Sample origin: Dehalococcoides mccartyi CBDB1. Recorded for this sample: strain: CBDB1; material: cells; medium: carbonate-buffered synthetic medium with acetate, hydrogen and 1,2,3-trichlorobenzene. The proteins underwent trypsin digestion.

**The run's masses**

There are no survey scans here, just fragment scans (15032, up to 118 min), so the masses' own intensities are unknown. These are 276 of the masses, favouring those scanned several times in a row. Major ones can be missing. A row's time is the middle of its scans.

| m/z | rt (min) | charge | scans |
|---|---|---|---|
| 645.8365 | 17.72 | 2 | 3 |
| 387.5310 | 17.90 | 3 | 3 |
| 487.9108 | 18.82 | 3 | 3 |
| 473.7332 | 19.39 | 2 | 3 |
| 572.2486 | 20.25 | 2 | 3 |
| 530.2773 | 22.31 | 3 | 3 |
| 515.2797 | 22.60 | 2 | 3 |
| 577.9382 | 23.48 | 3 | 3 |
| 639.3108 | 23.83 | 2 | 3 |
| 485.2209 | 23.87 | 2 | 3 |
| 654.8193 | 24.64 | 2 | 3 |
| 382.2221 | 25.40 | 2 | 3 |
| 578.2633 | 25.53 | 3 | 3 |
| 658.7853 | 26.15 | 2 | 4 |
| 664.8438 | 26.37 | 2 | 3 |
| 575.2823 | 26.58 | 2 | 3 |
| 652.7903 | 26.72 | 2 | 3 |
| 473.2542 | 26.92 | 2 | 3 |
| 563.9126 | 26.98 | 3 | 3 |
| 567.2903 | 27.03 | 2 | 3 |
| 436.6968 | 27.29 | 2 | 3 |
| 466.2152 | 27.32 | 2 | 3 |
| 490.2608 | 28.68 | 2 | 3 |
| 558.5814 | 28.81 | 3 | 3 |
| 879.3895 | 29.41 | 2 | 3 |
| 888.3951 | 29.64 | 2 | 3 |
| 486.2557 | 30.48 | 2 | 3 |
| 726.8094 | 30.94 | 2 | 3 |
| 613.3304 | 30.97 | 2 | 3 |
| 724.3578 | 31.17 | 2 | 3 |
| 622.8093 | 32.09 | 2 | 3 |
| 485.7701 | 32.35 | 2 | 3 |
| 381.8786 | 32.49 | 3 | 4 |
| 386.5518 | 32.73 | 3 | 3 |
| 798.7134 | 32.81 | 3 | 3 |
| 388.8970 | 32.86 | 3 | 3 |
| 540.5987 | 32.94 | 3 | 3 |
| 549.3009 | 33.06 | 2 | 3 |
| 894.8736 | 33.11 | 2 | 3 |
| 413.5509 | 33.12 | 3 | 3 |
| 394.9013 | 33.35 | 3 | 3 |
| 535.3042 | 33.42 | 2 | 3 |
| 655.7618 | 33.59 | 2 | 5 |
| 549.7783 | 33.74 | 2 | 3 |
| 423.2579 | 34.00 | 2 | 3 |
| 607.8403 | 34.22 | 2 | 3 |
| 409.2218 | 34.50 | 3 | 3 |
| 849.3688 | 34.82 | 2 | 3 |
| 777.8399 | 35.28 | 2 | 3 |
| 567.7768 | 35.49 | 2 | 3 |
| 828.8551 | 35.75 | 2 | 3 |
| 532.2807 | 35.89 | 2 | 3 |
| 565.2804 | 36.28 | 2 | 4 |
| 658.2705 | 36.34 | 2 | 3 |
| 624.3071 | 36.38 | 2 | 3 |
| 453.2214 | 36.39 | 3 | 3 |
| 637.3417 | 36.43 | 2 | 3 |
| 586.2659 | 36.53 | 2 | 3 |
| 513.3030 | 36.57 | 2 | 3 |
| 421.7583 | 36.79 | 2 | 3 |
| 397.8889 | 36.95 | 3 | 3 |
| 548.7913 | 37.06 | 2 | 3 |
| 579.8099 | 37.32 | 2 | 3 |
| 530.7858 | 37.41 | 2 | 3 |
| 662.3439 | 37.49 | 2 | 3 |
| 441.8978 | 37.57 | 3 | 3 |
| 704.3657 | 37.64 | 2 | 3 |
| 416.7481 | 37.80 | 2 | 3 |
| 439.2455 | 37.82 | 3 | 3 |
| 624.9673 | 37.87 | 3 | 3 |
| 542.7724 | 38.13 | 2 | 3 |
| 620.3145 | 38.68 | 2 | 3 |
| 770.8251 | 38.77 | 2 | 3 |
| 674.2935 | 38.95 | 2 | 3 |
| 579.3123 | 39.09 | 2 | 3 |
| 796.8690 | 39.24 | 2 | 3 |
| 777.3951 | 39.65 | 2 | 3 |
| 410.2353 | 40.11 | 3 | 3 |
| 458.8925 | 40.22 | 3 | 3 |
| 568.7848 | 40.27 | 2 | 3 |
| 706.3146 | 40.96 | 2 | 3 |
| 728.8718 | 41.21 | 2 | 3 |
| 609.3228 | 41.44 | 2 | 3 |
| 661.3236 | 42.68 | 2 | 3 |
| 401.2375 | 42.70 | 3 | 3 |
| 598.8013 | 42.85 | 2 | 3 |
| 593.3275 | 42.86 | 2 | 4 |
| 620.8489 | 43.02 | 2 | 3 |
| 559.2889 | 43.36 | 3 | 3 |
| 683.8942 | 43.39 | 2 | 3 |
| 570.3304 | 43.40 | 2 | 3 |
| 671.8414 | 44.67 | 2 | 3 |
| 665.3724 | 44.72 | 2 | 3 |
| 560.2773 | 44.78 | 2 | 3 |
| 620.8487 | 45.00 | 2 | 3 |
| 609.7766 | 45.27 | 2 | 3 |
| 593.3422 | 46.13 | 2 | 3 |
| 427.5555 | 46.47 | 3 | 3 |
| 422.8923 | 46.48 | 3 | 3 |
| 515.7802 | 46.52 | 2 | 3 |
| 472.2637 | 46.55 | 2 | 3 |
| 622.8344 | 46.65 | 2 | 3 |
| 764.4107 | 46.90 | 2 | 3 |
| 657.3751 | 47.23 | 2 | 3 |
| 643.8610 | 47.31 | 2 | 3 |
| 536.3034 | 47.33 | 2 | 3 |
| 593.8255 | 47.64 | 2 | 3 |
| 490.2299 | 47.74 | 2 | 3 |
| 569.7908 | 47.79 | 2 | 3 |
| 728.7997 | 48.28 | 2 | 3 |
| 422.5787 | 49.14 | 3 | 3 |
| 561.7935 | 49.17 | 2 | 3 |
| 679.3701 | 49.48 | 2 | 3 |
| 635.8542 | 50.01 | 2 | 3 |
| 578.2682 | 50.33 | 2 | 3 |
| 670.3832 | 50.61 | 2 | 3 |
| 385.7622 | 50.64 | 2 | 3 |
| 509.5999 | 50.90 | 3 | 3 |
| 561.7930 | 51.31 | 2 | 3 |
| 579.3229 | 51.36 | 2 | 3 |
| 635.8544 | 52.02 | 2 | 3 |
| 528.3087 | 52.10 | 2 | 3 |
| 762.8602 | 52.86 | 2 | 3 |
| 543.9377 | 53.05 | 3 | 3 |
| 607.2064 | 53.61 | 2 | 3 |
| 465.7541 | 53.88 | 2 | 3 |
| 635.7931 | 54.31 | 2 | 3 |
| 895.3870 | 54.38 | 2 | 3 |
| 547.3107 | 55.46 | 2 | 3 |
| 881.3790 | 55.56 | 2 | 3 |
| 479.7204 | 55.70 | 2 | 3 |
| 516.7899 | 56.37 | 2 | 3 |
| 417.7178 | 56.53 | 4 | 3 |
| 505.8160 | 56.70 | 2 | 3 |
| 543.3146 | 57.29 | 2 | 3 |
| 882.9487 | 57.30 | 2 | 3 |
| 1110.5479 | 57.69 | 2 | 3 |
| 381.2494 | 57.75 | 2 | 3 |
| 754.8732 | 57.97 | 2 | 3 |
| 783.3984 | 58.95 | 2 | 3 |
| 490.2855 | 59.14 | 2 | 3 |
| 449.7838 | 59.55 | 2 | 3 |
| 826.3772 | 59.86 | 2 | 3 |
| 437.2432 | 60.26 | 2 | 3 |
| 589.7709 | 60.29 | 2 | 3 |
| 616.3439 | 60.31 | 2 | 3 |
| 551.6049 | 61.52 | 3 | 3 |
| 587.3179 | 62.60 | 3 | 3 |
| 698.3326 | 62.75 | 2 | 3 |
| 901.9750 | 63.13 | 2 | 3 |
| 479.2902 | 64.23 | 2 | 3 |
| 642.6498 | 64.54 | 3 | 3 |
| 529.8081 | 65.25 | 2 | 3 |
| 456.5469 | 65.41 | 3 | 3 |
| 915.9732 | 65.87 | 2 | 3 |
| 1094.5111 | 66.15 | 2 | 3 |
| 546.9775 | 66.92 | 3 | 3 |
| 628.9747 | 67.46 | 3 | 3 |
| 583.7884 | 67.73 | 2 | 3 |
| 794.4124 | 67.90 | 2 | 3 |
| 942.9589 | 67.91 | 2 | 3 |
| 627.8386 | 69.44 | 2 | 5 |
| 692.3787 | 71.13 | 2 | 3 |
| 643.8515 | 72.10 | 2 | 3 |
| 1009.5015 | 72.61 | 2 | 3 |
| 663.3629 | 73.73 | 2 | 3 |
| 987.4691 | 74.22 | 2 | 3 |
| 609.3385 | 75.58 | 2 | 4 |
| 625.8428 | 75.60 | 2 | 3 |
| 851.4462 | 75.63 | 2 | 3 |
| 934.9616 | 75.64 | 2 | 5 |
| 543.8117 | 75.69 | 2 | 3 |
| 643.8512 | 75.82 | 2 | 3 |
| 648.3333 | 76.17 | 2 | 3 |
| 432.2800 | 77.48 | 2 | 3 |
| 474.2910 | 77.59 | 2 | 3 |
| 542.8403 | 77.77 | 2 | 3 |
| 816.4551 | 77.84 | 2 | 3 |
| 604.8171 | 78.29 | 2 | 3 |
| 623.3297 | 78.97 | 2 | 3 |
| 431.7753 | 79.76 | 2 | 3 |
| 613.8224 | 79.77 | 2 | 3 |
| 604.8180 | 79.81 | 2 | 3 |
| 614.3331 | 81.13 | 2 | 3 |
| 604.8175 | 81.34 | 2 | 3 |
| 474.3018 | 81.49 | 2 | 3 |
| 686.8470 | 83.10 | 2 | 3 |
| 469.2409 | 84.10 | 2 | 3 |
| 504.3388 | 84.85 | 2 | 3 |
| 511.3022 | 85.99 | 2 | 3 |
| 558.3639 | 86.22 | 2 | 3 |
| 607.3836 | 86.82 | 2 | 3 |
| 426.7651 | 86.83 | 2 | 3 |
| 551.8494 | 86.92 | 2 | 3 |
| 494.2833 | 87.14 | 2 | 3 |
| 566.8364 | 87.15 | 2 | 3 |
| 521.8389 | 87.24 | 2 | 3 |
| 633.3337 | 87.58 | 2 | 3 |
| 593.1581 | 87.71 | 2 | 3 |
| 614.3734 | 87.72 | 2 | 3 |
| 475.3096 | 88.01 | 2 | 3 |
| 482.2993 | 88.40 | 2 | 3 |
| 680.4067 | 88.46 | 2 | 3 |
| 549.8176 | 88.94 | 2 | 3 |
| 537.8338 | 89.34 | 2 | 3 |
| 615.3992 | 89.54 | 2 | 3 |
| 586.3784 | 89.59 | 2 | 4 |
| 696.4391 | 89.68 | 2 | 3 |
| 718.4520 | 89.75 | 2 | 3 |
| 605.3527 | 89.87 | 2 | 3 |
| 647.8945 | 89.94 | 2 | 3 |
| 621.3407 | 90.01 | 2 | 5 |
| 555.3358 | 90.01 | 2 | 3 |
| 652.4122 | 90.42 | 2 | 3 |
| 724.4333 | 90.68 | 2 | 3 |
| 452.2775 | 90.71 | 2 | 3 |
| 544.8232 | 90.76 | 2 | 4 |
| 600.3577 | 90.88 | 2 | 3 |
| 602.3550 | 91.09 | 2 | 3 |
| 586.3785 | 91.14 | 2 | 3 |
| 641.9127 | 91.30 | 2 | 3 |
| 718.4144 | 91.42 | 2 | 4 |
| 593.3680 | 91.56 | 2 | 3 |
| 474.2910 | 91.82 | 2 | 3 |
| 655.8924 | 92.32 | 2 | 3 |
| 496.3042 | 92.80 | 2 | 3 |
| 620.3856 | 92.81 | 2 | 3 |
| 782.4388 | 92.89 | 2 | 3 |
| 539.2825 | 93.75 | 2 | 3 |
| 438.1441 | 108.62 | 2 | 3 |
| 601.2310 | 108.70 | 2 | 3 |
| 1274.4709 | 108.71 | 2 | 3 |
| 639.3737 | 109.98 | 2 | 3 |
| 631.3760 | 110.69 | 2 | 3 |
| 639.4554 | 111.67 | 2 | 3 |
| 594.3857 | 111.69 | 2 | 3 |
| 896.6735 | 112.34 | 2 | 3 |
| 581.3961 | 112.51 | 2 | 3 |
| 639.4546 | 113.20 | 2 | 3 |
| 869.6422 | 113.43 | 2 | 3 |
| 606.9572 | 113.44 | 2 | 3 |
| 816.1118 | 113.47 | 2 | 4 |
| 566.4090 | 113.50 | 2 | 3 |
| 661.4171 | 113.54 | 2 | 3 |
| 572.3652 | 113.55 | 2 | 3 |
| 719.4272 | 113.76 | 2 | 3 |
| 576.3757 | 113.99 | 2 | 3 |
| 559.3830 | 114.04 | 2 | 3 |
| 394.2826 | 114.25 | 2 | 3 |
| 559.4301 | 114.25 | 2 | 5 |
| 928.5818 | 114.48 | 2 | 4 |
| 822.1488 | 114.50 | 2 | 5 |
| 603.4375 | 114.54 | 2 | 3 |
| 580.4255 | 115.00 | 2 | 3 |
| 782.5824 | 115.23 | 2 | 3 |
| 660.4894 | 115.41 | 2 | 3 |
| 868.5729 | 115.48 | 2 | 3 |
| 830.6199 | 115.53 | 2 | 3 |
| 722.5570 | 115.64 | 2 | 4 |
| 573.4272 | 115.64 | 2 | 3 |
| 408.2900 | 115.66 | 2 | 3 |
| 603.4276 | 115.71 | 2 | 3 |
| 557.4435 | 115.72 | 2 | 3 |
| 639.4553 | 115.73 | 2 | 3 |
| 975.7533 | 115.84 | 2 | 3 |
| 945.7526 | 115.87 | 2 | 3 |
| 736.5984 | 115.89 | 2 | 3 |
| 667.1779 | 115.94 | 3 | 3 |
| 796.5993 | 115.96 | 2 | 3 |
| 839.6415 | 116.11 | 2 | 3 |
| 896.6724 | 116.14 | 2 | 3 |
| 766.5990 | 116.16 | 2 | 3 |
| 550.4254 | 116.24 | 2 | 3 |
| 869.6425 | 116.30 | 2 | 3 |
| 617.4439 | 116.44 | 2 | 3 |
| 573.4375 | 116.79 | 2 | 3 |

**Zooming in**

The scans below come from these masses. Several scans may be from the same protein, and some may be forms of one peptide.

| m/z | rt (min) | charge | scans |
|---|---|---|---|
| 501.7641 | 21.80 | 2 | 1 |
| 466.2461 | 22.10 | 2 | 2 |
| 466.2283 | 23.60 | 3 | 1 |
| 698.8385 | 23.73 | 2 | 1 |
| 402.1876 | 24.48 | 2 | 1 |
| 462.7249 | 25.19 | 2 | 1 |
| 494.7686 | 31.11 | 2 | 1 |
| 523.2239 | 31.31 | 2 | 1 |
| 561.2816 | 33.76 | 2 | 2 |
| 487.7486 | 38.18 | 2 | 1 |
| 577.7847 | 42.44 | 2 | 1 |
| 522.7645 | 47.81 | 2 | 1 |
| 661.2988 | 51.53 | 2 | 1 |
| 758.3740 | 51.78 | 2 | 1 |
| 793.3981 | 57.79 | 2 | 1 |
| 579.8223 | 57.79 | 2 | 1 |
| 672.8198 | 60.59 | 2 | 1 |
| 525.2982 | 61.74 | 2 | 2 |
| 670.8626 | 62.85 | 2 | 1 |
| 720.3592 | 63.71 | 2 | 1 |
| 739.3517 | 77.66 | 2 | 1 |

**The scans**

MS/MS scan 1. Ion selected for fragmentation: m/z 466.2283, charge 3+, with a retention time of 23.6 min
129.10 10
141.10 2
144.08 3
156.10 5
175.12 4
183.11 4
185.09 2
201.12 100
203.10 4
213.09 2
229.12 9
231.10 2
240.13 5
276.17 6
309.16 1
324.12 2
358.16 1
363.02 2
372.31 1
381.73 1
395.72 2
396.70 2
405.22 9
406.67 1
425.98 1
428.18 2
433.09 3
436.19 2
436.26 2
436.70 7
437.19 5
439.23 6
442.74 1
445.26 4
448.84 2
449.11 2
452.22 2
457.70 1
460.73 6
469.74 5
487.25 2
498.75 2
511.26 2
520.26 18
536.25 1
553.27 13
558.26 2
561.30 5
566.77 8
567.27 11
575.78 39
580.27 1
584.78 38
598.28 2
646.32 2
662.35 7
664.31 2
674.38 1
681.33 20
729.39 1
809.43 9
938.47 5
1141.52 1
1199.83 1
Fragment assignments:
m/z 175.12: y1 +R
m/z 276.17: y2 +T
m/z 439.23: y3 +Y
m/z 553.27: y4 +N
m/z 681.33: y5 +Q
m/z 809.43: y6 +K
m/z 405.22: y6++
m/z 938.47: y7 +E
m/z 469.74: y7++
m/z 520.26: y8++ +T
m/z 584.78: y9++ +E
m/z 229.12: b2 +DI
m/z 358.16: b3 +E
m/z 536.25: y4-NH3
m/z 664.31: y5-NH3
m/z 396.70: y6-NH3++
m/z 460.73: y7-H2O++
m/z 511.26: y8-H2O++
m/z 575.78: y9-H2O++
m/z 201.12: a2
m/z 203.10: internal-ET-CO
m/z 213.09: internal-ET-H2O
m/z 231.10: internal-ET
m/z 487.25: internal-TEKQ
Plausible peptides:
1. DIETEKQNYTR (secure, 99%)
Protein: Prephenate dehydratase (pheA, A0A916P057)

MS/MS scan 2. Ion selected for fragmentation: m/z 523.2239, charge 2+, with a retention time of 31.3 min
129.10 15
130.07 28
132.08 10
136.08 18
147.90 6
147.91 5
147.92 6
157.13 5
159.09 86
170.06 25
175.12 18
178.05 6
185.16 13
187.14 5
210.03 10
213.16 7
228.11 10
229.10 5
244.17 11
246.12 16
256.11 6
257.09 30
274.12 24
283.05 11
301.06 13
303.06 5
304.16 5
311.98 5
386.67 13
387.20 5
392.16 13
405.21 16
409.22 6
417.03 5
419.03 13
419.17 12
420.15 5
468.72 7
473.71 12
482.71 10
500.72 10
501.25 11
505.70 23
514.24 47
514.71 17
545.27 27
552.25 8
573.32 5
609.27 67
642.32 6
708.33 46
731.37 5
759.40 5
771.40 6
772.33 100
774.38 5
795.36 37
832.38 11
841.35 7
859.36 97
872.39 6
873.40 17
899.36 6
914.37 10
Fragment assignments:
m/z 175.12: y1 +R
m/z 304.16: y2 +E
m/z 405.21: y3 +T
m/z 552.25: y4 +M[+15.9949]
m/z 609.27: y5 +G
m/z 772.33: y6 +Y
m/z 386.67: y6++
m/z 859.36: y7 +S
m/z 274.12: b2 +WS
m/z 387.20: y3-H2O
m/z 545.27: y5-CH4SO
m/z 708.33: y6-CH4SO
m/z 795.36: y7-CH4SO
m/z 841.35: y7-H2O
m/z 256.11: b2-H2O
m/z 419.17: b3-H2O
m/z 246.12: a2
m/z 514.71: parent-NH3++
m/z 136.08: imm Y
m/z 159.09: imm W
Plausible peptides:
1. WSYGM[+15.9949]TER (secure, 99%)
Protein: Small ribosomal subunit protein uS4 (rpsD, Q3ZZP7)

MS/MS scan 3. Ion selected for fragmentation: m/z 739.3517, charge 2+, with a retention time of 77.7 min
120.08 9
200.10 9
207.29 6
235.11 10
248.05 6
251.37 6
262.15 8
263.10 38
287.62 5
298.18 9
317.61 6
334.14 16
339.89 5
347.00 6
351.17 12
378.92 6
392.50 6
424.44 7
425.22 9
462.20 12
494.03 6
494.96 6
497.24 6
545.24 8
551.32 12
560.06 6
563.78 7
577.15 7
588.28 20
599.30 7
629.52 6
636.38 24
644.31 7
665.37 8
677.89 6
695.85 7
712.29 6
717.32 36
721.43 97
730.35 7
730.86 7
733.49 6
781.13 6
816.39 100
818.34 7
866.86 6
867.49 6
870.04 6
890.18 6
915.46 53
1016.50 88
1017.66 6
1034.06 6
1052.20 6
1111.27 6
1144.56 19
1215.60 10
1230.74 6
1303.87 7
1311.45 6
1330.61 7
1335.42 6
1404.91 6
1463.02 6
Fragment assignments:
m/z 262.15: y2 +SR
m/z 425.22: y3 +Y
m/z 588.28: y4 +Y
m/z 717.32: y5 +E
m/z 816.39: y6 +V
m/z 915.46: y7 +V
m/z 1016.50: y8 +T
m/z 1144.56: y9 +Q
m/z 1215.60: y10 +A
m/z 263.10: b2 +FD
m/z 334.14: b3 +A
m/z 462.20: b4 +Q
m/z 563.78: y9-H2O++
m/z 599.30: y10-H2O++
m/z 545.24: b5-H2O
m/z 644.31: b6-H2O
m/z 235.11: a2
m/z 730.35: parent-H2O++
m/z 200.10: internal-AQ
m/z 120.08: imm F
m/z 730.86: parent-H2O++ isotope
Plausible peptides:
1. FDAQTVVEYYSR (secure, 99%)
Protein: Small ribosomal subunit protein uS4 (rpsD, Q3ZZP7)

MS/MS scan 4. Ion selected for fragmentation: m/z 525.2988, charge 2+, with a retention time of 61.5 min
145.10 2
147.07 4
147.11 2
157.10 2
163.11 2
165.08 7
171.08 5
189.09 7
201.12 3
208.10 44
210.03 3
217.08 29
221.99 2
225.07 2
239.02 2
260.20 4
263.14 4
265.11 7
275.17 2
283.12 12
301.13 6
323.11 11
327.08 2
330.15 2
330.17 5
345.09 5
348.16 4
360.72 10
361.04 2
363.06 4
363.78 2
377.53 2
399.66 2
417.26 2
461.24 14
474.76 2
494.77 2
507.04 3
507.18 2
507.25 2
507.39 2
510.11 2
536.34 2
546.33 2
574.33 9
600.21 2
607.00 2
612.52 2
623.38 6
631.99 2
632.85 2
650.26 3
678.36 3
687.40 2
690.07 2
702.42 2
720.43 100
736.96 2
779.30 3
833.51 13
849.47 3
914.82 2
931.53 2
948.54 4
Fragment assignments:
m/z 147.11: y1 +K
m/z 260.20: y2 +I
m/z 536.34: y4 +YL
m/z 623.38: y5 +S
m/z 720.43: y6 +P
m/z 360.72: y6++
m/z 833.51: y7 +I
m/z 417.26: y7++
m/z 948.54: y8 +D
m/z 217.08: b2 +TD
m/z 330.17: b3 +I
m/z 702.42: y6-H2O
m/z 189.09: a2
m/z 330.15: internal-PSY-H2O
m/z 348.16: internal-PSY
m/z 461.24: internal-IPSY
m/z 574.33: internal-PSYLI
Plausible peptides:
1. TDIPSYLIK (secure, 99%)
Protein: Small ribosomal subunit protein uS4 (rpsD, Q3ZZP7)

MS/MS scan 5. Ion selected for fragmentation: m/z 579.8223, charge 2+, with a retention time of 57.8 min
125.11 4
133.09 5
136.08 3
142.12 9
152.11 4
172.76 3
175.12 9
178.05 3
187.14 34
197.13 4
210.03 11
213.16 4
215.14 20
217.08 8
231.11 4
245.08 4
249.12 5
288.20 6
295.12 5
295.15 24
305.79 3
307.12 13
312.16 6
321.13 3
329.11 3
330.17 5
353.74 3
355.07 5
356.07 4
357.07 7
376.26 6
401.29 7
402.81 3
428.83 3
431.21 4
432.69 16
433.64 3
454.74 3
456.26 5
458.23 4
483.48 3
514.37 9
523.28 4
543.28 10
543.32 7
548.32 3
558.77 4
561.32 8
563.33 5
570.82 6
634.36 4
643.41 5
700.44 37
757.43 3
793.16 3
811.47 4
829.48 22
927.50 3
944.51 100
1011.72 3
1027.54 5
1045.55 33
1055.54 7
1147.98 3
Fragment assignments:
m/z 175.12: y1 +R
m/z 288.20: y2 +I
m/z 401.29: y3 +L
m/z 514.37: y4 +L
m/z 643.41: y5 +E
m/z 700.44: y6 +G
m/z 829.48: y7 +E
m/z 944.51: y8 +D
m/z 1045.55: y9 +T
m/z 523.28: y9++
m/z 215.14: b2 +LT
m/z 330.17: b3 +D
m/z 811.47: y7-H2O
m/z 1027.54: y9-H2O
m/z 197.13: b2-H2O
m/z 312.16: b3-H2O
m/z 187.14: a2
m/z 570.82: parent-H2O++
m/z 217.08: internal-TD
m/z 245.08: internal-DE
Plausible peptides:
1. LTDEGELLIR (secure, 99%)
Protein: Acyl-CoA synthetase (cbdbA901, A0A916NV13)

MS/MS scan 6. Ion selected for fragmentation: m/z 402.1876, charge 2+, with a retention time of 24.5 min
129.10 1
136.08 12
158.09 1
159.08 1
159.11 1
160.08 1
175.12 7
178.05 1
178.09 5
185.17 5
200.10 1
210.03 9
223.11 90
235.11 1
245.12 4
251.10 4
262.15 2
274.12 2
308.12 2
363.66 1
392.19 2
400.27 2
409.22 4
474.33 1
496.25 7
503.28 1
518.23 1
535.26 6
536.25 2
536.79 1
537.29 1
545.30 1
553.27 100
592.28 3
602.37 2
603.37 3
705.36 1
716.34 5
Fragment assignments:
m/z 175.12: y1 +R
m/z 262.15: y2 +S
m/z 409.22: y3 +F
m/z 496.25: y4 +S
m/z 553.27: y5 +G
m/z 716.34: y6 +Y
m/z 251.10: b2 +SY
m/z 308.12: b3 +G
m/z 158.09: y1-NH3
m/z 245.12: y2-NH3
m/z 392.19: y3-NH3
m/z 535.26: y5-H2O
m/z 536.25: y5-NH3
m/z 223.11: a2
m/z 235.11: internal-SF
m/z 136.08: imm Y
Plausible peptides:
1. SYGSFSR (secure, 99%)
Protein: Hsp20 (cbdbA909, A0A916KMH4)

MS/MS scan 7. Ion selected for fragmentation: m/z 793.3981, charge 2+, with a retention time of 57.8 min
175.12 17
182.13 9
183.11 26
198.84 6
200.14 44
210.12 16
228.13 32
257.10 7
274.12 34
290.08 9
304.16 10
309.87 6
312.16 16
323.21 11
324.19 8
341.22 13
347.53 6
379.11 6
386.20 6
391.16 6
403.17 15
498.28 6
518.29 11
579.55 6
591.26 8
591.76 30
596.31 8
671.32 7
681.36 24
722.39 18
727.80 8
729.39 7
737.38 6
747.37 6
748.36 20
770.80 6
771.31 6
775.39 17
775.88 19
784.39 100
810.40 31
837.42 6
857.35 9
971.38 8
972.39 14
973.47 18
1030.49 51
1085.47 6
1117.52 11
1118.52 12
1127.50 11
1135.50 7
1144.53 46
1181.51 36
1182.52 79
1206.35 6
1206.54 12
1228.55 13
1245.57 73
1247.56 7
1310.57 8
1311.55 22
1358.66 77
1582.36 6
Fragment assignments:
m/z 175.12: y1 +R
m/z 304.16: y2 +E
m/z 518.29: y4 +TI
m/z 681.36: y5 +Y
m/z 810.40: y6 +E
m/z 973.47: y7 +Y
m/z 1030.49: y8 +G
m/z 1144.53: y9 +N
m/z 1245.57: y10 +T
m/z 1358.66: y11 +L
m/z 228.13: b2 +QV
m/z 341.22: b3 +L
m/z 1127.50: y9-NH3
m/z 1228.55: y10-NH3
m/z 671.32: y11-NH3++
m/z 210.12: b2-H2O
m/z 323.21: b3-H2O
m/z 324.19: b3-NH3
m/z 596.31: b6-NH3
m/z 200.14: a2
m/z 784.39: parent-H2O++
Plausible peptides:
1. QVLTNGYEYTIER (secure, 99%)
Protein: Thymidylate synthase (thyA, A0A916KMG0)

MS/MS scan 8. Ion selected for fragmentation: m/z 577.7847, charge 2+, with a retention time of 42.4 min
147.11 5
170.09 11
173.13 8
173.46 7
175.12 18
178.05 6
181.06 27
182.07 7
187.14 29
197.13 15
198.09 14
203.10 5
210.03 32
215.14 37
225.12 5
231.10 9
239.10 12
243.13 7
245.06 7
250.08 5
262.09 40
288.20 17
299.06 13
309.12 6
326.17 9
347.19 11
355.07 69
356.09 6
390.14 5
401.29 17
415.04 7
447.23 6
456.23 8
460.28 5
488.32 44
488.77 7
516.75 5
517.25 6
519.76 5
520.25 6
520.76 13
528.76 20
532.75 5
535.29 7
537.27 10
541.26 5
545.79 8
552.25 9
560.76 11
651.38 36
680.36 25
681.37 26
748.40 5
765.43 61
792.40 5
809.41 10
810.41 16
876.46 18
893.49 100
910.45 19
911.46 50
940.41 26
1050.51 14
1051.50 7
Fragment assignments:
m/z 175.12: y1 +R
m/z 288.20: y2 +L
m/z 401.29: y3 +L
m/z 488.32: y4 +S
m/z 651.38: y5 +Y
m/z 765.43: y6 +N
m/z 893.49: y7 +Q
m/z 520.76: y8++ +M[+15.9949]
m/z 262.09: b2 +NM[+15.9949]
m/z 390.14: b3 +Q
m/z 748.40: y6-NH3
m/z 876.46: y7-NH3
m/z 488.77: y8-CH4SO++
m/z 198.09: b2-CH4SO
m/z 245.06: b2-NH3
m/z 545.79: parent-CH4SO++
Plausible peptides:
1. NM[+15.9949]QNYSLLR (secure, 99%)
Protein: 3-deoxy-D-arabino-heptulosonate 7-phosphate (DAHP) synthase (Dm11a5_1302, A0A142VBD8)
Likely co-fragmented peptide: EITEGYLAEK/2 at m/z 576.79, with y1 147.11, b2 243.13, y3 347.19, y4 460.28, y6 680.36, y7 809.41, y8 910.45

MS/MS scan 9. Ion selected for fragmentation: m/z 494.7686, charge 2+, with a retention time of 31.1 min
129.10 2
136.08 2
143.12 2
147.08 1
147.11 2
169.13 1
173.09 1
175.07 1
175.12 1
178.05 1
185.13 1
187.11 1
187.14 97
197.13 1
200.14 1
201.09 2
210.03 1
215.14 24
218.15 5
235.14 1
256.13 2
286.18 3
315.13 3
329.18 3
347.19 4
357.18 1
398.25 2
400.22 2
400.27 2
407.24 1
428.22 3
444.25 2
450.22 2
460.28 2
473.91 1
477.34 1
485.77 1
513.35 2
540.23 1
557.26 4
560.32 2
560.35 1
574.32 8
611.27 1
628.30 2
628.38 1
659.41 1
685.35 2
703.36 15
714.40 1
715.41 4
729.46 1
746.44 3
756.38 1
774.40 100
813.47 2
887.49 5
Fragment assignments:
m/z 147.11: y1 +K
m/z 218.15: y2 +A
m/z 347.19: y3 +E
m/z 460.28: y4 +I
m/z 574.32: y5 +N
m/z 703.36: y6 +E
m/z 774.40: y7 +A
m/z 887.49: y8 +L
m/z 444.25: y8++
m/z 215.14: b2 +TL
m/z 286.18: b3 +A
m/z 129.10: y1-H2O
m/z 200.14: y2-H2O
m/z 329.18: y3-H2O
m/z 685.35: y6-H2O
m/z 756.38: y7-H2O
m/z 197.13: b2-H2O
m/z 187.14: a2
m/z 485.77: parent-H2O++
m/z 173.09: internal-AE-CO
m/z 185.13: internal-LA
m/z 201.09: internal-AE
m/z 315.13: internal-AEN
m/z 357.18: internal-ENI
m/z 428.22: internal-LAEN
Plausible peptides:
1. TLAENIEAK (secure, 99%)
Protein: Small ribosomal subunit protein uS4 (rpsD, Q3ZZP7)

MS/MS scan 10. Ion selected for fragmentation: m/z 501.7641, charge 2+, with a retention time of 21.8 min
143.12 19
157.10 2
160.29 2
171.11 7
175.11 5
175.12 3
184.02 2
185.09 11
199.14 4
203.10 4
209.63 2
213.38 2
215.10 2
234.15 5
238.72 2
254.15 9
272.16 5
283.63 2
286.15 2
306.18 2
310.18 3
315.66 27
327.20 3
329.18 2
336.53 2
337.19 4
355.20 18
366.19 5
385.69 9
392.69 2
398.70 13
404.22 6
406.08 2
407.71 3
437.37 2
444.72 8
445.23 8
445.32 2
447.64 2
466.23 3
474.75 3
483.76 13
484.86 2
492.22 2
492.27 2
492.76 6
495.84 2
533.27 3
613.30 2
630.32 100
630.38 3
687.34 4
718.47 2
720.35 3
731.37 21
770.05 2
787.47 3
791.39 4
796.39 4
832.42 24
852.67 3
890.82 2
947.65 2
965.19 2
Fragment assignments:
m/z 175.12: y1 +R
m/z 404.22: y3 +TQ
m/z 533.27: y4 +E
m/z 630.32: y5 +P
m/z 315.66: y5++
m/z 731.37: y6 +T
m/z 366.19: y6++
m/z 832.42: y7 +T
m/z 171.11: b2 +GL
m/z 272.16: b3 +T
m/z 286.15: y2-NH3
m/z 407.71: y7-H2O++
m/z 254.15: b3-H2O
m/z 355.20: b4-H2O
m/z 143.12: a2
m/z 492.76: parent-H2O++
m/z 175.11: internal-TT-CO
m/z 185.09: internal-TT-H2O
m/z 203.10: internal-TT
Plausible peptides:
1. GLTTPETQR (secure, 99%)
Protein: Prephenate dehydratase (pheA, A0A916P057)

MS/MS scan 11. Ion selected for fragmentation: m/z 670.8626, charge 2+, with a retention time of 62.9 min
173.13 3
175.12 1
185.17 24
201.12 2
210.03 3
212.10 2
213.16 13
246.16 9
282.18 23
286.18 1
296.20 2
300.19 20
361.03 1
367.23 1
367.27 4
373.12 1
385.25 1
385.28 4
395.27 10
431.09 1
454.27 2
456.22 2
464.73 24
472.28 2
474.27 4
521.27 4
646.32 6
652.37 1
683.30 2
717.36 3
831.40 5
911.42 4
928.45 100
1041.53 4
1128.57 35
Fragment assignments:
m/z 175.12: y1 +R
m/z 246.16: y2 +A
m/z 474.27: y4 +ID
m/z 646.32: y6 +GD
m/z 717.36: y7 +A
m/z 831.40: y8 +N
m/z 928.45: y9 +P
m/z 464.73: y9++
m/z 1041.53: y10 +L
m/z 521.27: y10++
m/z 1128.57: y11 +S
m/z 213.16: b2 +VI
m/z 300.19: b3 +S
m/z 911.42: y9-NH3
m/z 456.22: y9-NH3++
m/z 282.18: b3-H2O
m/z 395.27: b4-H2O
m/z 185.17: a2
m/z 173.13: internal-IS-CO
m/z 201.12: internal-IS
m/z 212.10: internal-PN
Plausible peptides:
1. VISLPNAGDIDAR (secure, 99%)
Protein: Small ribosomal subunit protein uS4 (rpsD, Q3ZZP7)

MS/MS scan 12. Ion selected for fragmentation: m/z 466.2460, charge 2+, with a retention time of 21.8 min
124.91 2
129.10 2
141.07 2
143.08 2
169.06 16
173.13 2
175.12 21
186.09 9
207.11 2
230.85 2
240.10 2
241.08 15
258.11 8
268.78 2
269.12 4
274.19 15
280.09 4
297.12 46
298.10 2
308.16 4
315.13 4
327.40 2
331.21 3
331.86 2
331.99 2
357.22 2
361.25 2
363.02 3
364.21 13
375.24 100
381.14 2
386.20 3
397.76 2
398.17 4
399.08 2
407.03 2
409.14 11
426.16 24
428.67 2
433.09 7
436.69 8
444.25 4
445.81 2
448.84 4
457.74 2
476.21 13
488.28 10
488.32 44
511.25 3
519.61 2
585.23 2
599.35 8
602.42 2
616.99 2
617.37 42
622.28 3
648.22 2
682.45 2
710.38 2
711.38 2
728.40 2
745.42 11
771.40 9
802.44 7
Fragment assignments:
m/z 175.12: y1 +R
m/z 274.19: y2 +V
m/z 375.24: y3 +T
m/z 488.32: y4 +I
m/z 617.37: y5 +E
m/z 745.42: y6 +Q
m/z 802.44: y7 +G
m/z 315.13: b3 +EGQ
m/z 357.22: y3-H2O
m/z 599.35: y5-H2O
m/z 728.40: y6-NH3
m/z 364.21: y6-H2O++
m/z 169.06: b2-H2O
m/z 297.12: b3-H2O
m/z 298.10: b3-NH3
m/z 426.16: b4-H2O
m/z 457.74: parent-NH3++
m/z 186.09: internal-GQ
m/z 240.10: internal-QE-H2O
m/z 258.11: internal-QE
Plausible peptides:
1. EGQEITVR (secure, 99%)
Protein: Small ribosomal subunit protein uS4 (rpsD, Q3ZZP7)

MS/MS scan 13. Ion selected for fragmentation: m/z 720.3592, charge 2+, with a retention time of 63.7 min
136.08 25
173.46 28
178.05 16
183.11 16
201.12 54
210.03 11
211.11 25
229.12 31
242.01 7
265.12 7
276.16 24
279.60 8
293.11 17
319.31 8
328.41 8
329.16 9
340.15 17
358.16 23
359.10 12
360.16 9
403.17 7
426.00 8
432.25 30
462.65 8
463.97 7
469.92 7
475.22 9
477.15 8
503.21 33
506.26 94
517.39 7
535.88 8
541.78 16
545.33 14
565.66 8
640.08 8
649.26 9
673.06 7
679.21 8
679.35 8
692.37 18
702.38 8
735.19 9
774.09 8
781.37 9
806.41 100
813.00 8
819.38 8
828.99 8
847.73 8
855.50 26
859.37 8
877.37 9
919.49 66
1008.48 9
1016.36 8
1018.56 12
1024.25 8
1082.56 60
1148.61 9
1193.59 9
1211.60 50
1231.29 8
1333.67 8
Fragment assignments:
m/z 276.16: y2 +EK
m/z 432.25: y4 +GV
m/z 545.33: y5 +L
m/z 692.37: y6 +M[+15.9949]
m/z 806.41: y7 +N
m/z 919.49: y8 +L
m/z 1082.56: y9 +Y
m/z 541.78: y9++
m/z 1211.60: y10 +E
m/z 229.12: b2 +EV
m/z 358.16: b3 +E
m/z 1008.48: b8
m/z 855.50: y8-CH4SO
m/z 1018.56: y9-CH4SO
m/z 1193.59: y10-H2O
m/z 211.11: b2-H2O
m/z 340.15: b3-H2O
m/z 503.21: b4-H2O
m/z 877.37: b7-H2O
m/z 201.12: a2
m/z 265.12: internal-EY-CO
m/z 293.11: internal-EY
m/z 136.08: imm Y
Plausible peptides:
1. EVEYLNM[+15.9949]LGVEK (secure, 99%)
Protein: 3-deoxy-D-arabino-heptulosonate 7-phosphate (DAHP) synthase (Dm11a5_1302, A0A142VBD8)

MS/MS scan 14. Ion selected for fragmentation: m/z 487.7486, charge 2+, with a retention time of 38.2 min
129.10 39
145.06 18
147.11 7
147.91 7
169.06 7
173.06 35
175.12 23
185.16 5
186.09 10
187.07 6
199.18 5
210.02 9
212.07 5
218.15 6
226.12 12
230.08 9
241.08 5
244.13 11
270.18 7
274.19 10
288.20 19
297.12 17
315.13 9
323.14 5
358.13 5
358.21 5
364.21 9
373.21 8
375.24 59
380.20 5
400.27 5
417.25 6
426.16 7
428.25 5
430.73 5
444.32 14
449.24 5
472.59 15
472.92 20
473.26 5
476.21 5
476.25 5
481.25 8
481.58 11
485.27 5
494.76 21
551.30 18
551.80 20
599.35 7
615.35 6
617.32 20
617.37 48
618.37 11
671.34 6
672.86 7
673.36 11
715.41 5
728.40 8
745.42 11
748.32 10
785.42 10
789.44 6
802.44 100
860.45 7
Compared with scan 12, the neutral mass is about 43.01 Da heavier. The peaks in common include scan 12's y1, y2, y3, y6 and y7. Shifted by that mass: that scan's b3 to 358.13.
Fragment assignments:
m/z 175.12: y1 +R
m/z 274.19: y2 +V
m/z 375.24: y3 +T
m/z 745.42: y6 +QEI
m/z 373.21: y6++
m/z 802.44: y7 +G
m/z 173.06: b1 +[+43.0058]-E
m/z 230.08: b2 +G
m/z 358.13: b3 +Q
m/z 358.21: y3-NH3
m/z 599.35: y5-H2O
m/z 728.40: y6-NH3
m/z 364.21: y6-H2O++
m/z 785.42: y7-NH3
m/z 212.07: b2-H2O
m/z 145.06: a1
m/z 186.09: internal-GQ
m/z 297.12: internal-GQE-H2O
m/z 315.13: internal-GQE
Plausible peptides:
1. [+43.0058]-EGQEITVR (probable, 90%)
Protein: Small ribosomal subunit protein uS4 (rpsD, Q3ZZP7)

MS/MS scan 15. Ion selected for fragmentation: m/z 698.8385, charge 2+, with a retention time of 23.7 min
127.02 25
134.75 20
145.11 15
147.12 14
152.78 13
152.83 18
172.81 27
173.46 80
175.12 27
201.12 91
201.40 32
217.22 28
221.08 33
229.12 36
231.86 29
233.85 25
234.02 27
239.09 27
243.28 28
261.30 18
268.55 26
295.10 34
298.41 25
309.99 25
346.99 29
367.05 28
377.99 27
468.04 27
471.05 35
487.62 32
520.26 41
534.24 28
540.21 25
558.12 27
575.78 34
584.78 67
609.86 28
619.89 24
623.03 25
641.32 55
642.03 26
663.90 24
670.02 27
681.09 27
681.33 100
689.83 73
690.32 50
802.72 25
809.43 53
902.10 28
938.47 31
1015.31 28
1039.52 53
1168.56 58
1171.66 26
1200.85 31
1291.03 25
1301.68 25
Same neutral mass as scan 1, in a different charge state and at about the same time. The peaks in common include that scan's b2, y1, y5, y6, y7, y8++ and y9++.
Fragment assignments:
m/z 175.12: y1 +R
m/z 681.33: y5
m/z 809.43: y6 +K
m/z 938.47: y7 +E
m/z 1039.52: y8 +T
m/z 520.26: y8++
m/z 1168.56: y9 +E
m/z 584.78: y9++
m/z 641.32: y10++ +I
m/z 229.12: b2 +DI
m/z 575.78: y9-H2O++
m/z 201.12: a2
m/z 689.83: parent-H2O++
m/z 690.32: parent-NH3++
Plausible peptides:
1. DIETEKQNYTR (secure, 99%)
Protein: Prephenate dehydratase (pheA, A0A916P057)

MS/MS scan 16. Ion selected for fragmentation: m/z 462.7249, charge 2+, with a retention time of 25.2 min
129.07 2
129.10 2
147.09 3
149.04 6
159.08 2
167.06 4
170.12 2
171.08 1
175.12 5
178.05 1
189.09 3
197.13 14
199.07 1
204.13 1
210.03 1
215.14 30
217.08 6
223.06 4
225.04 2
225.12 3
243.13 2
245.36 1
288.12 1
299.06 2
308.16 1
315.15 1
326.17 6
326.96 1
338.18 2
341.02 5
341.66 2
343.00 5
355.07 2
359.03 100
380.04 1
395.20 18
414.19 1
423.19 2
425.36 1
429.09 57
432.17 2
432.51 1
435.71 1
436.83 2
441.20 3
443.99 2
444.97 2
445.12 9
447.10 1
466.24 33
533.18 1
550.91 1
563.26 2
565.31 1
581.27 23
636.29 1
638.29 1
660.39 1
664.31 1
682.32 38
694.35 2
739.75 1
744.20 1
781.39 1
Fragment assignments:
m/z 175.12: y1 +R
m/z 338.18: y2 +Y
m/z 395.20: y3 +G
m/z 466.24: y4 +A
m/z 581.27: y5 +D
m/z 682.32: y6 +T
m/z 341.66: y6++
m/z 243.13: b2 +EI
m/z 563.26: y5-H2O
m/z 664.31: y6-H2O
m/z 225.12: b2-H2O
m/z 326.17: b3-H2O
m/z 441.20: b4-H2O
m/z 215.14: a2
m/z 288.12: internal-TDA
Plausible peptides:
1. EITDAGYR (secure, 99%)
Protein: 3-deoxy-D-arabino-heptulosonate 7-phosphate (DAHP) synthase (Dm11a5_1302, A0A142VBD8)

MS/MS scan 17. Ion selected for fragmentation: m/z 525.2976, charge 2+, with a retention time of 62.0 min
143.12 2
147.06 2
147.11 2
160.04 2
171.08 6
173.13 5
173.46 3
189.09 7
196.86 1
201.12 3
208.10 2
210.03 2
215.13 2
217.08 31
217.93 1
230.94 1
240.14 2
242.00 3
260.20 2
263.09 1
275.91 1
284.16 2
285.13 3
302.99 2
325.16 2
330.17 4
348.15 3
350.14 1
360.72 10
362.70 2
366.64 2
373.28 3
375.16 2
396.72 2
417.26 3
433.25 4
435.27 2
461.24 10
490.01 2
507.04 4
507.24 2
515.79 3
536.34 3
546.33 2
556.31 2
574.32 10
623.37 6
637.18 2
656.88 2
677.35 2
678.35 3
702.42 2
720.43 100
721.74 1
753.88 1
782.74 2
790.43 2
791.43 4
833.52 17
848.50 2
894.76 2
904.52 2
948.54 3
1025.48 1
The same precursor as scan 4. The peaks in common include scan 4's y2, y4, y5, y6, y6++, y7, y7++ and y8.
Fragment assignments:
m/z 147.11: y1 +K
m/z 260.20: y2 +I
m/z 373.28: y3 +L
m/z 536.34: y4 +Y
m/z 623.37: y5 +S
m/z 720.43: y6 +P
m/z 360.72: y6++
m/z 833.52: y7 +I
m/z 417.26: y7++
m/z 948.54: y8 +D
m/z 217.08: b2 +TD
m/z 330.17: b3 +I
m/z 702.42: y6-H2O
m/z 189.09: a2
m/z 348.15: internal-PSY
m/z 461.24: internal-IPSY
m/z 574.32: internal-PSYLI
Plausible peptides:
1. TDIPSYLIK (secure, 99%)
Protein: Small ribosomal subunit protein uS4 (rpsD, Q3ZZP7)

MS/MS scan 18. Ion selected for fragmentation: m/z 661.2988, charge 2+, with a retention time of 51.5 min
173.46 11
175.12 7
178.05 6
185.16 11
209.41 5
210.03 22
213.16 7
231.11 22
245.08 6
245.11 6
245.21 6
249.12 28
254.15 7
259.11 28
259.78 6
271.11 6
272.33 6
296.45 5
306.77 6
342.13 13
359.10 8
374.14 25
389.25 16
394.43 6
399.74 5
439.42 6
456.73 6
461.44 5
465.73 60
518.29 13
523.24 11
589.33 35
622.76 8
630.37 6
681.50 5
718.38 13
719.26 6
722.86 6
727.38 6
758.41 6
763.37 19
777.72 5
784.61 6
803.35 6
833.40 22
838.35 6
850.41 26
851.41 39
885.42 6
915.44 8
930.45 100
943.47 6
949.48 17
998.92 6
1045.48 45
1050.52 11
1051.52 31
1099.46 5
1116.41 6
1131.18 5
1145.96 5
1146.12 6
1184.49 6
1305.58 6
Fragment assignments:
m/z 175.12: y1 +R
m/z 389.25: y3 +LT
m/z 518.29: y4 +E
m/z 589.33: y5 +A
m/z 718.38: y6 +E
m/z 833.40: y7 +D
m/z 930.45: y8 +P
m/z 465.73: y8++
m/z 1045.48: y9 +D
m/z 523.24: y9++
m/z 456.73: y8-H2O++
m/z 259.11: b2-H2O
m/z 374.14: b3-H2O
m/z 249.12: a2
m/z 245.08: internal-DE
m/z 342.13: internal-PDE
Plausible peptides:
1. EFDPDEAELTR (secure, 99%)
Protein: Acyl-CoA synthetase (cbdbA901, A0A916NV13)
Likely co-fragmented peptide: VGITVSPQEYAR/2 at m/z 660.35, with y6 763.37, y7 850.41, y8 949.48, y9 1050.52

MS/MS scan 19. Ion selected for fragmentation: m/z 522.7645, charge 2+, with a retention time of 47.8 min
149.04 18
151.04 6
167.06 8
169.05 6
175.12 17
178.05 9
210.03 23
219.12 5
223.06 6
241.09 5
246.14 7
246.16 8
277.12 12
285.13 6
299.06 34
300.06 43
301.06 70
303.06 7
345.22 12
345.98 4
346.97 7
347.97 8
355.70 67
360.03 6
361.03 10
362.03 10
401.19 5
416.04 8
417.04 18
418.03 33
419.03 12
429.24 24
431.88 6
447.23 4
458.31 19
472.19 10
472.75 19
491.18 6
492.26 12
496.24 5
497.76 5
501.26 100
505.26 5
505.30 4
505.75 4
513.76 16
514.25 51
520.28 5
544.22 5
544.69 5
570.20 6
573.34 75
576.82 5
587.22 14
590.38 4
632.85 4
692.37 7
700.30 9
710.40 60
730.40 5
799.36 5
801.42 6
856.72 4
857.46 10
Fragment assignments:
m/z 175.12: y1 +R
m/z 246.16: y2 +A
m/z 345.22: y3 +V
m/z 458.31: y4 +I
m/z 573.34: y5 +D
m/z 710.40: y6 +H
m/z 355.70: y6++
m/z 857.46: y7 +F
m/z 429.24: y7++
m/z 472.75: y8++ +S
m/z 472.19: b4
m/z 587.22: b5 +D
m/z 700.30: b6 +I
m/z 513.76: parent-H2O++
m/z 514.25: parent-NH3++
m/z 285.13: internal-FH
Plausible peptides:
1. [+43.0058]-GSFHDIVAR (favoured, 80%)
Protein: Prephenate dehydratase (pheA, A0A916P057), if the peptide is right

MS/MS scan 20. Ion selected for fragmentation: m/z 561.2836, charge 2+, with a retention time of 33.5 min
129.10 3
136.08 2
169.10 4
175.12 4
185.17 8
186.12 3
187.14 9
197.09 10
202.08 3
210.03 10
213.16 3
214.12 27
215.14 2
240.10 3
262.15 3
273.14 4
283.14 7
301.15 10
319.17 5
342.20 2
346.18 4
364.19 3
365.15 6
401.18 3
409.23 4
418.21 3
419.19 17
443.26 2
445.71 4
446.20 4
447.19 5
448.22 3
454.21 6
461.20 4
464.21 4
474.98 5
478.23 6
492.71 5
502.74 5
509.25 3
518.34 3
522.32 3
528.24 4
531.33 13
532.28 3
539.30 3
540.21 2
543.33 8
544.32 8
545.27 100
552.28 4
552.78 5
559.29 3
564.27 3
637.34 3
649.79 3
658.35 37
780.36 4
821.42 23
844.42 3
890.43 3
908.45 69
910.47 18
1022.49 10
Fragment assignments:
m/z 175.12: y1 +R
m/z 262.15: y2 +S
m/z 319.17: y3 +G
m/z 448.22: y4 +E
m/z 545.27: y5 +P
m/z 273.14: y5++
m/z 658.35: y6 +L
m/z 821.42: y7 +Y
m/z 908.45: y8 +S
m/z 1022.49: y9 +N
m/z 214.12: b2 +VN
m/z 301.15: b3 +S
m/z 464.21: b4 +Y
m/z 528.24: y5-NH3
m/z 890.43: y8-H2O
m/z 502.74: y9-H2O++
m/z 197.09: b2-NH3
m/z 283.14: b3-H2O
m/z 446.20: b4-H2O
m/z 447.19: b4-NH3
m/z 559.29: b5-H2O
m/z 186.12: a2
m/z 552.28: parent-H2O++
m/z 202.08: internal-NS
m/z 346.18: internal-SYL-H2O
m/z 364.19: internal-SYL
m/z 365.15: internal-NSY
m/z 478.23: internal-NSYL
m/z 136.08: imm Y
m/z 552.78: parent-H2O++ isotope
Plausible peptides:
1. VNSYLPEGSR (secure, 99%)
Protein: Acyl-CoA synthetase (cbdbA901, A0A916NV13)

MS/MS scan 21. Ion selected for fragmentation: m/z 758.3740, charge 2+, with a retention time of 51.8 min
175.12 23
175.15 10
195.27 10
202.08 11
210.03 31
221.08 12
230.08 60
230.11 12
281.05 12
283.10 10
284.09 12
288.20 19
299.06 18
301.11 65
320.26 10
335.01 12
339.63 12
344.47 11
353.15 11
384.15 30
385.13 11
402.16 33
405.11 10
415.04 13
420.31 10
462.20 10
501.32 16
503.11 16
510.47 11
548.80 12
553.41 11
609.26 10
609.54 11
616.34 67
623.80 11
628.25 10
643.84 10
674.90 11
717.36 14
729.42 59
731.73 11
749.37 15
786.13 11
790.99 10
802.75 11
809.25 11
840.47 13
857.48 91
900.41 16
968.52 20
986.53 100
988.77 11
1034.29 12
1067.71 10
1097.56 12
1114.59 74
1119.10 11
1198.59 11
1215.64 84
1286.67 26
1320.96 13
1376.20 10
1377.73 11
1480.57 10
Fragment assignments:
m/z 175.12: y1 +R
m/z 288.20: y2 +I
m/z 501.32: y4 +NV
m/z 616.34: y5 +D
m/z 729.42: y6 +I
m/z 857.48: y7 +Q
m/z 986.53: y8 +E
m/z 1114.59: y9 +Q
m/z 1215.64: y10 +T
m/z 1286.67: y11 +A
m/z 643.84: y11++
m/z 230.08: b2 +ND
m/z 301.11: b3 +A
m/z 402.16: b4 +T
m/z 900.41: b8
m/z 968.52: y8-H2O
m/z 1097.56: y9-NH3
m/z 548.80: y9-H2O++
m/z 283.10: b3-H2O
m/z 284.09: b3-NH3
m/z 384.15: b4-H2O
m/z 385.13: b4-NH3
m/z 202.08: a2
m/z 749.37: parent-H2O++
m/z 230.11: internal-TQ
Plausible peptides:
1. NDATQEQIDNVIR (secure, 99%)
Protein: 3-deoxy-D-arabino-heptulosonate 7-phosphate (DAHP) synthase (Dm11a5_1302, A0A142VBD8)

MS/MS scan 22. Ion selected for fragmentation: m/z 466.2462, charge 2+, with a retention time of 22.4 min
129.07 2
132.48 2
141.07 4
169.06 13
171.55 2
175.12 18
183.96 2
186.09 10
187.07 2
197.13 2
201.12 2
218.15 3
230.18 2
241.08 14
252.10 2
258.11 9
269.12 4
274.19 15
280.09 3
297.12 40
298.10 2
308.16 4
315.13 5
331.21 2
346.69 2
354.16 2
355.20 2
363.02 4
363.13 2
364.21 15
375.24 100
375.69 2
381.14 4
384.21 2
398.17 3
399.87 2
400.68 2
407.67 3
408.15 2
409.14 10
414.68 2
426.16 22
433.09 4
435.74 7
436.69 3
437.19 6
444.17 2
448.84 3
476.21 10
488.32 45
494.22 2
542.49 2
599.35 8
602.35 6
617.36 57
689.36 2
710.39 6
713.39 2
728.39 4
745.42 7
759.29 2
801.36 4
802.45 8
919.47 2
The same precursor as scan 12. Shared peaks include that scan's b3, y1, y2, y3, y4, y5, y6 and y7.
Fragment assignments:
m/z 175.12: y1 +R
m/z 274.19: y2 +V
m/z 375.24: y3 +T
m/z 488.32: y4 +I
m/z 617.36: y5 +E
m/z 745.42: y6 +Q
m/z 802.45: y7 +G
m/z 187.07: b2 +EG
m/z 315.13: b3 +Q
m/z 444.17: b4 +E
m/z 599.35: y5-H2O
m/z 728.39: y6-NH3
m/z 364.21: y6-H2O++
m/z 169.06: b2-H2O
m/z 297.12: b3-H2O
m/z 298.10: b3-NH3
m/z 426.16: b4-H2O
m/z 186.09: internal-GQ
m/z 201.12: internal-TV
m/z 258.11: internal-QE
Plausible peptides:
1. EGQEITVR (secure, 99%)
Protein: Small ribosomal subunit protein uS4 (rpsD, Q3ZZP7)

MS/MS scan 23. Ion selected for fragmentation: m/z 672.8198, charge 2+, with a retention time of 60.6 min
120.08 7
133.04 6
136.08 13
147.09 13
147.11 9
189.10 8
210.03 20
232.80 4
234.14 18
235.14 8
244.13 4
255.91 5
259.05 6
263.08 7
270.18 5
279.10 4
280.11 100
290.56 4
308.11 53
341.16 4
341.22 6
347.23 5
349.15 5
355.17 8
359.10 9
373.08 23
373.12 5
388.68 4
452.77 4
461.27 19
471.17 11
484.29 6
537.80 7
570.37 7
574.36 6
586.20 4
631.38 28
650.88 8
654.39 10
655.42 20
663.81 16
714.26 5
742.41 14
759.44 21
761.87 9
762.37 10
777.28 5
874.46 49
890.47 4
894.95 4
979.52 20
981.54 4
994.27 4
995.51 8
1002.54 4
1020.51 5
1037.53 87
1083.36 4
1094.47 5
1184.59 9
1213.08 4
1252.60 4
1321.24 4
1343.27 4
Fragment assignments:
m/z 147.11: y1 +K
m/z 234.14: y2 +S
m/z 347.23: y3 +L
m/z 461.27: y4 +N
m/z 574.36: y5 +I
m/z 631.38: y6 +G
m/z 759.44: y7 +Q
m/z 874.46: y8 +D
m/z 1037.53: y9 +Y
m/z 1184.59: y10 +F
m/z 308.11: b2 +C[+57.0215]F
m/z 471.17: b3 +Y
m/z 586.20: b4 +D
m/z 714.26: b5 +Q
m/z 742.41: y7-NH3
m/z 1020.51: y9-NH3
m/z 1094.47: b9-NH3
m/z 133.04: a1
m/z 280.11: a2
m/z 663.81: parent-H2O++
m/z 279.10: internal-YD
m/z 341.22: internal-INL
m/z 120.08: imm F
m/z 136.08: imm Y
Plausible peptides:
1. C[+57.0215]FYDQGINLSK (secure, 99%)
Protein: Prephenate dehydratase (pheA, A0A916P057)

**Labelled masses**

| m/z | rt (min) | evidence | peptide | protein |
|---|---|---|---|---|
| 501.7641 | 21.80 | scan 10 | GLTTPETQR | pheA |
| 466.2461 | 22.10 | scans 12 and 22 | EGQEITVR | rpsD |
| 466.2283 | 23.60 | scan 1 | DIETEKQNYTR | pheA |
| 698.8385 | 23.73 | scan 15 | DIETEKQNYTR | pheA |
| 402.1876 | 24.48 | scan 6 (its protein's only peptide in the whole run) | SYGSFSR | cbdbA909 (rests on one peptide) |
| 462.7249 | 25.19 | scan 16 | EITDAGYR | 3-deoxy-D-arabino-heptulosonate 7-phosphate (DAHP) synthase (A0A142VBD8) |
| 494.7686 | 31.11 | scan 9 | TLAENIEAK | rpsD |
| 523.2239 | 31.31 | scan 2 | WSYGM[+15.9949]TER | rpsD |
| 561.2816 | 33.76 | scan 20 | VNSYLPEGSR | cbdbA901 |
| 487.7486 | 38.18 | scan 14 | [+43.0058]-EGQEITVR | rpsD |
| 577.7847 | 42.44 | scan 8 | NM[+15.9949]QNYSLLR | 3-deoxy-D-arabino-heptulosonate 7-phosphate (DAHP) synthase (A0A142VBD8) |
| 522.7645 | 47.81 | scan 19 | [+43.0058]-GSFHDIVAR (uncertain) | pheA, if the peptide is right |
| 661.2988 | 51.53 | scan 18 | EFDPDEAELTR | cbdbA901 |
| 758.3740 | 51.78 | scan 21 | NDATQEQIDNVIR | 3-deoxy-D-arabino-heptulosonate 7-phosphate (DAHP) synthase (A0A142VBD8) |
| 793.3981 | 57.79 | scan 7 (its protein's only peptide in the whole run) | QVLTNGYEYTIER | thyA (rests on one peptide) |
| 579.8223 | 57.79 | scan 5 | LTDEGELLIR | cbdbA901 |
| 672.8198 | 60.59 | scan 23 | C[+57.0215]FYDQGINLSK | pheA |
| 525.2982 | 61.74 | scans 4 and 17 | TDIPSYLIK | rpsD |
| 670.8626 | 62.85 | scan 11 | VISLPNAGDIDAR | rpsD |
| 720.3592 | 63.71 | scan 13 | EVEYLNM[+15.9949]LGVEK | 3-deoxy-D-arabino-heptulosonate 7-phosphate (DAHP) synthase (A0A142VBD8) |
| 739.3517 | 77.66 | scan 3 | FDAQTVVEYYSR | rpsD |

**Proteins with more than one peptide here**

- Scans 1, 10, 15 and 23: 3 peptides of Prephenate dehydratase (pheA, A0A916P057). These scans cover residues 164-174, 210-220 and 242-250 of its 276 residues. Scan 19 may belong here too.
- Scans 2, 3, 4, 9, 11, 12, 14, 17 and 22: 6 peptides of Small ribosomal subunit protein uS4 (rpsD, Q3ZZP7). These scans cover residues 64-71, 131-147, 158-166 and 183-207 of its 207 residues.
- Scans 5, 18 and 20: 3 peptides of Acyl-CoA synthetase (cbdbA901, A0A916NV13). These scans cover residues 410-419, 549-558 and 568-578 of its 630 residues.
- Scans 8, 13, 16 and 21: 4 peptides of 3-deoxy-D-arabino-heptulosonate 7-phosphate (DAHP) synthase (Dm11a5_1302, A0A142VBD8). These scans cover residues 7-27, 188-196 and 326-337 of its 340 residues.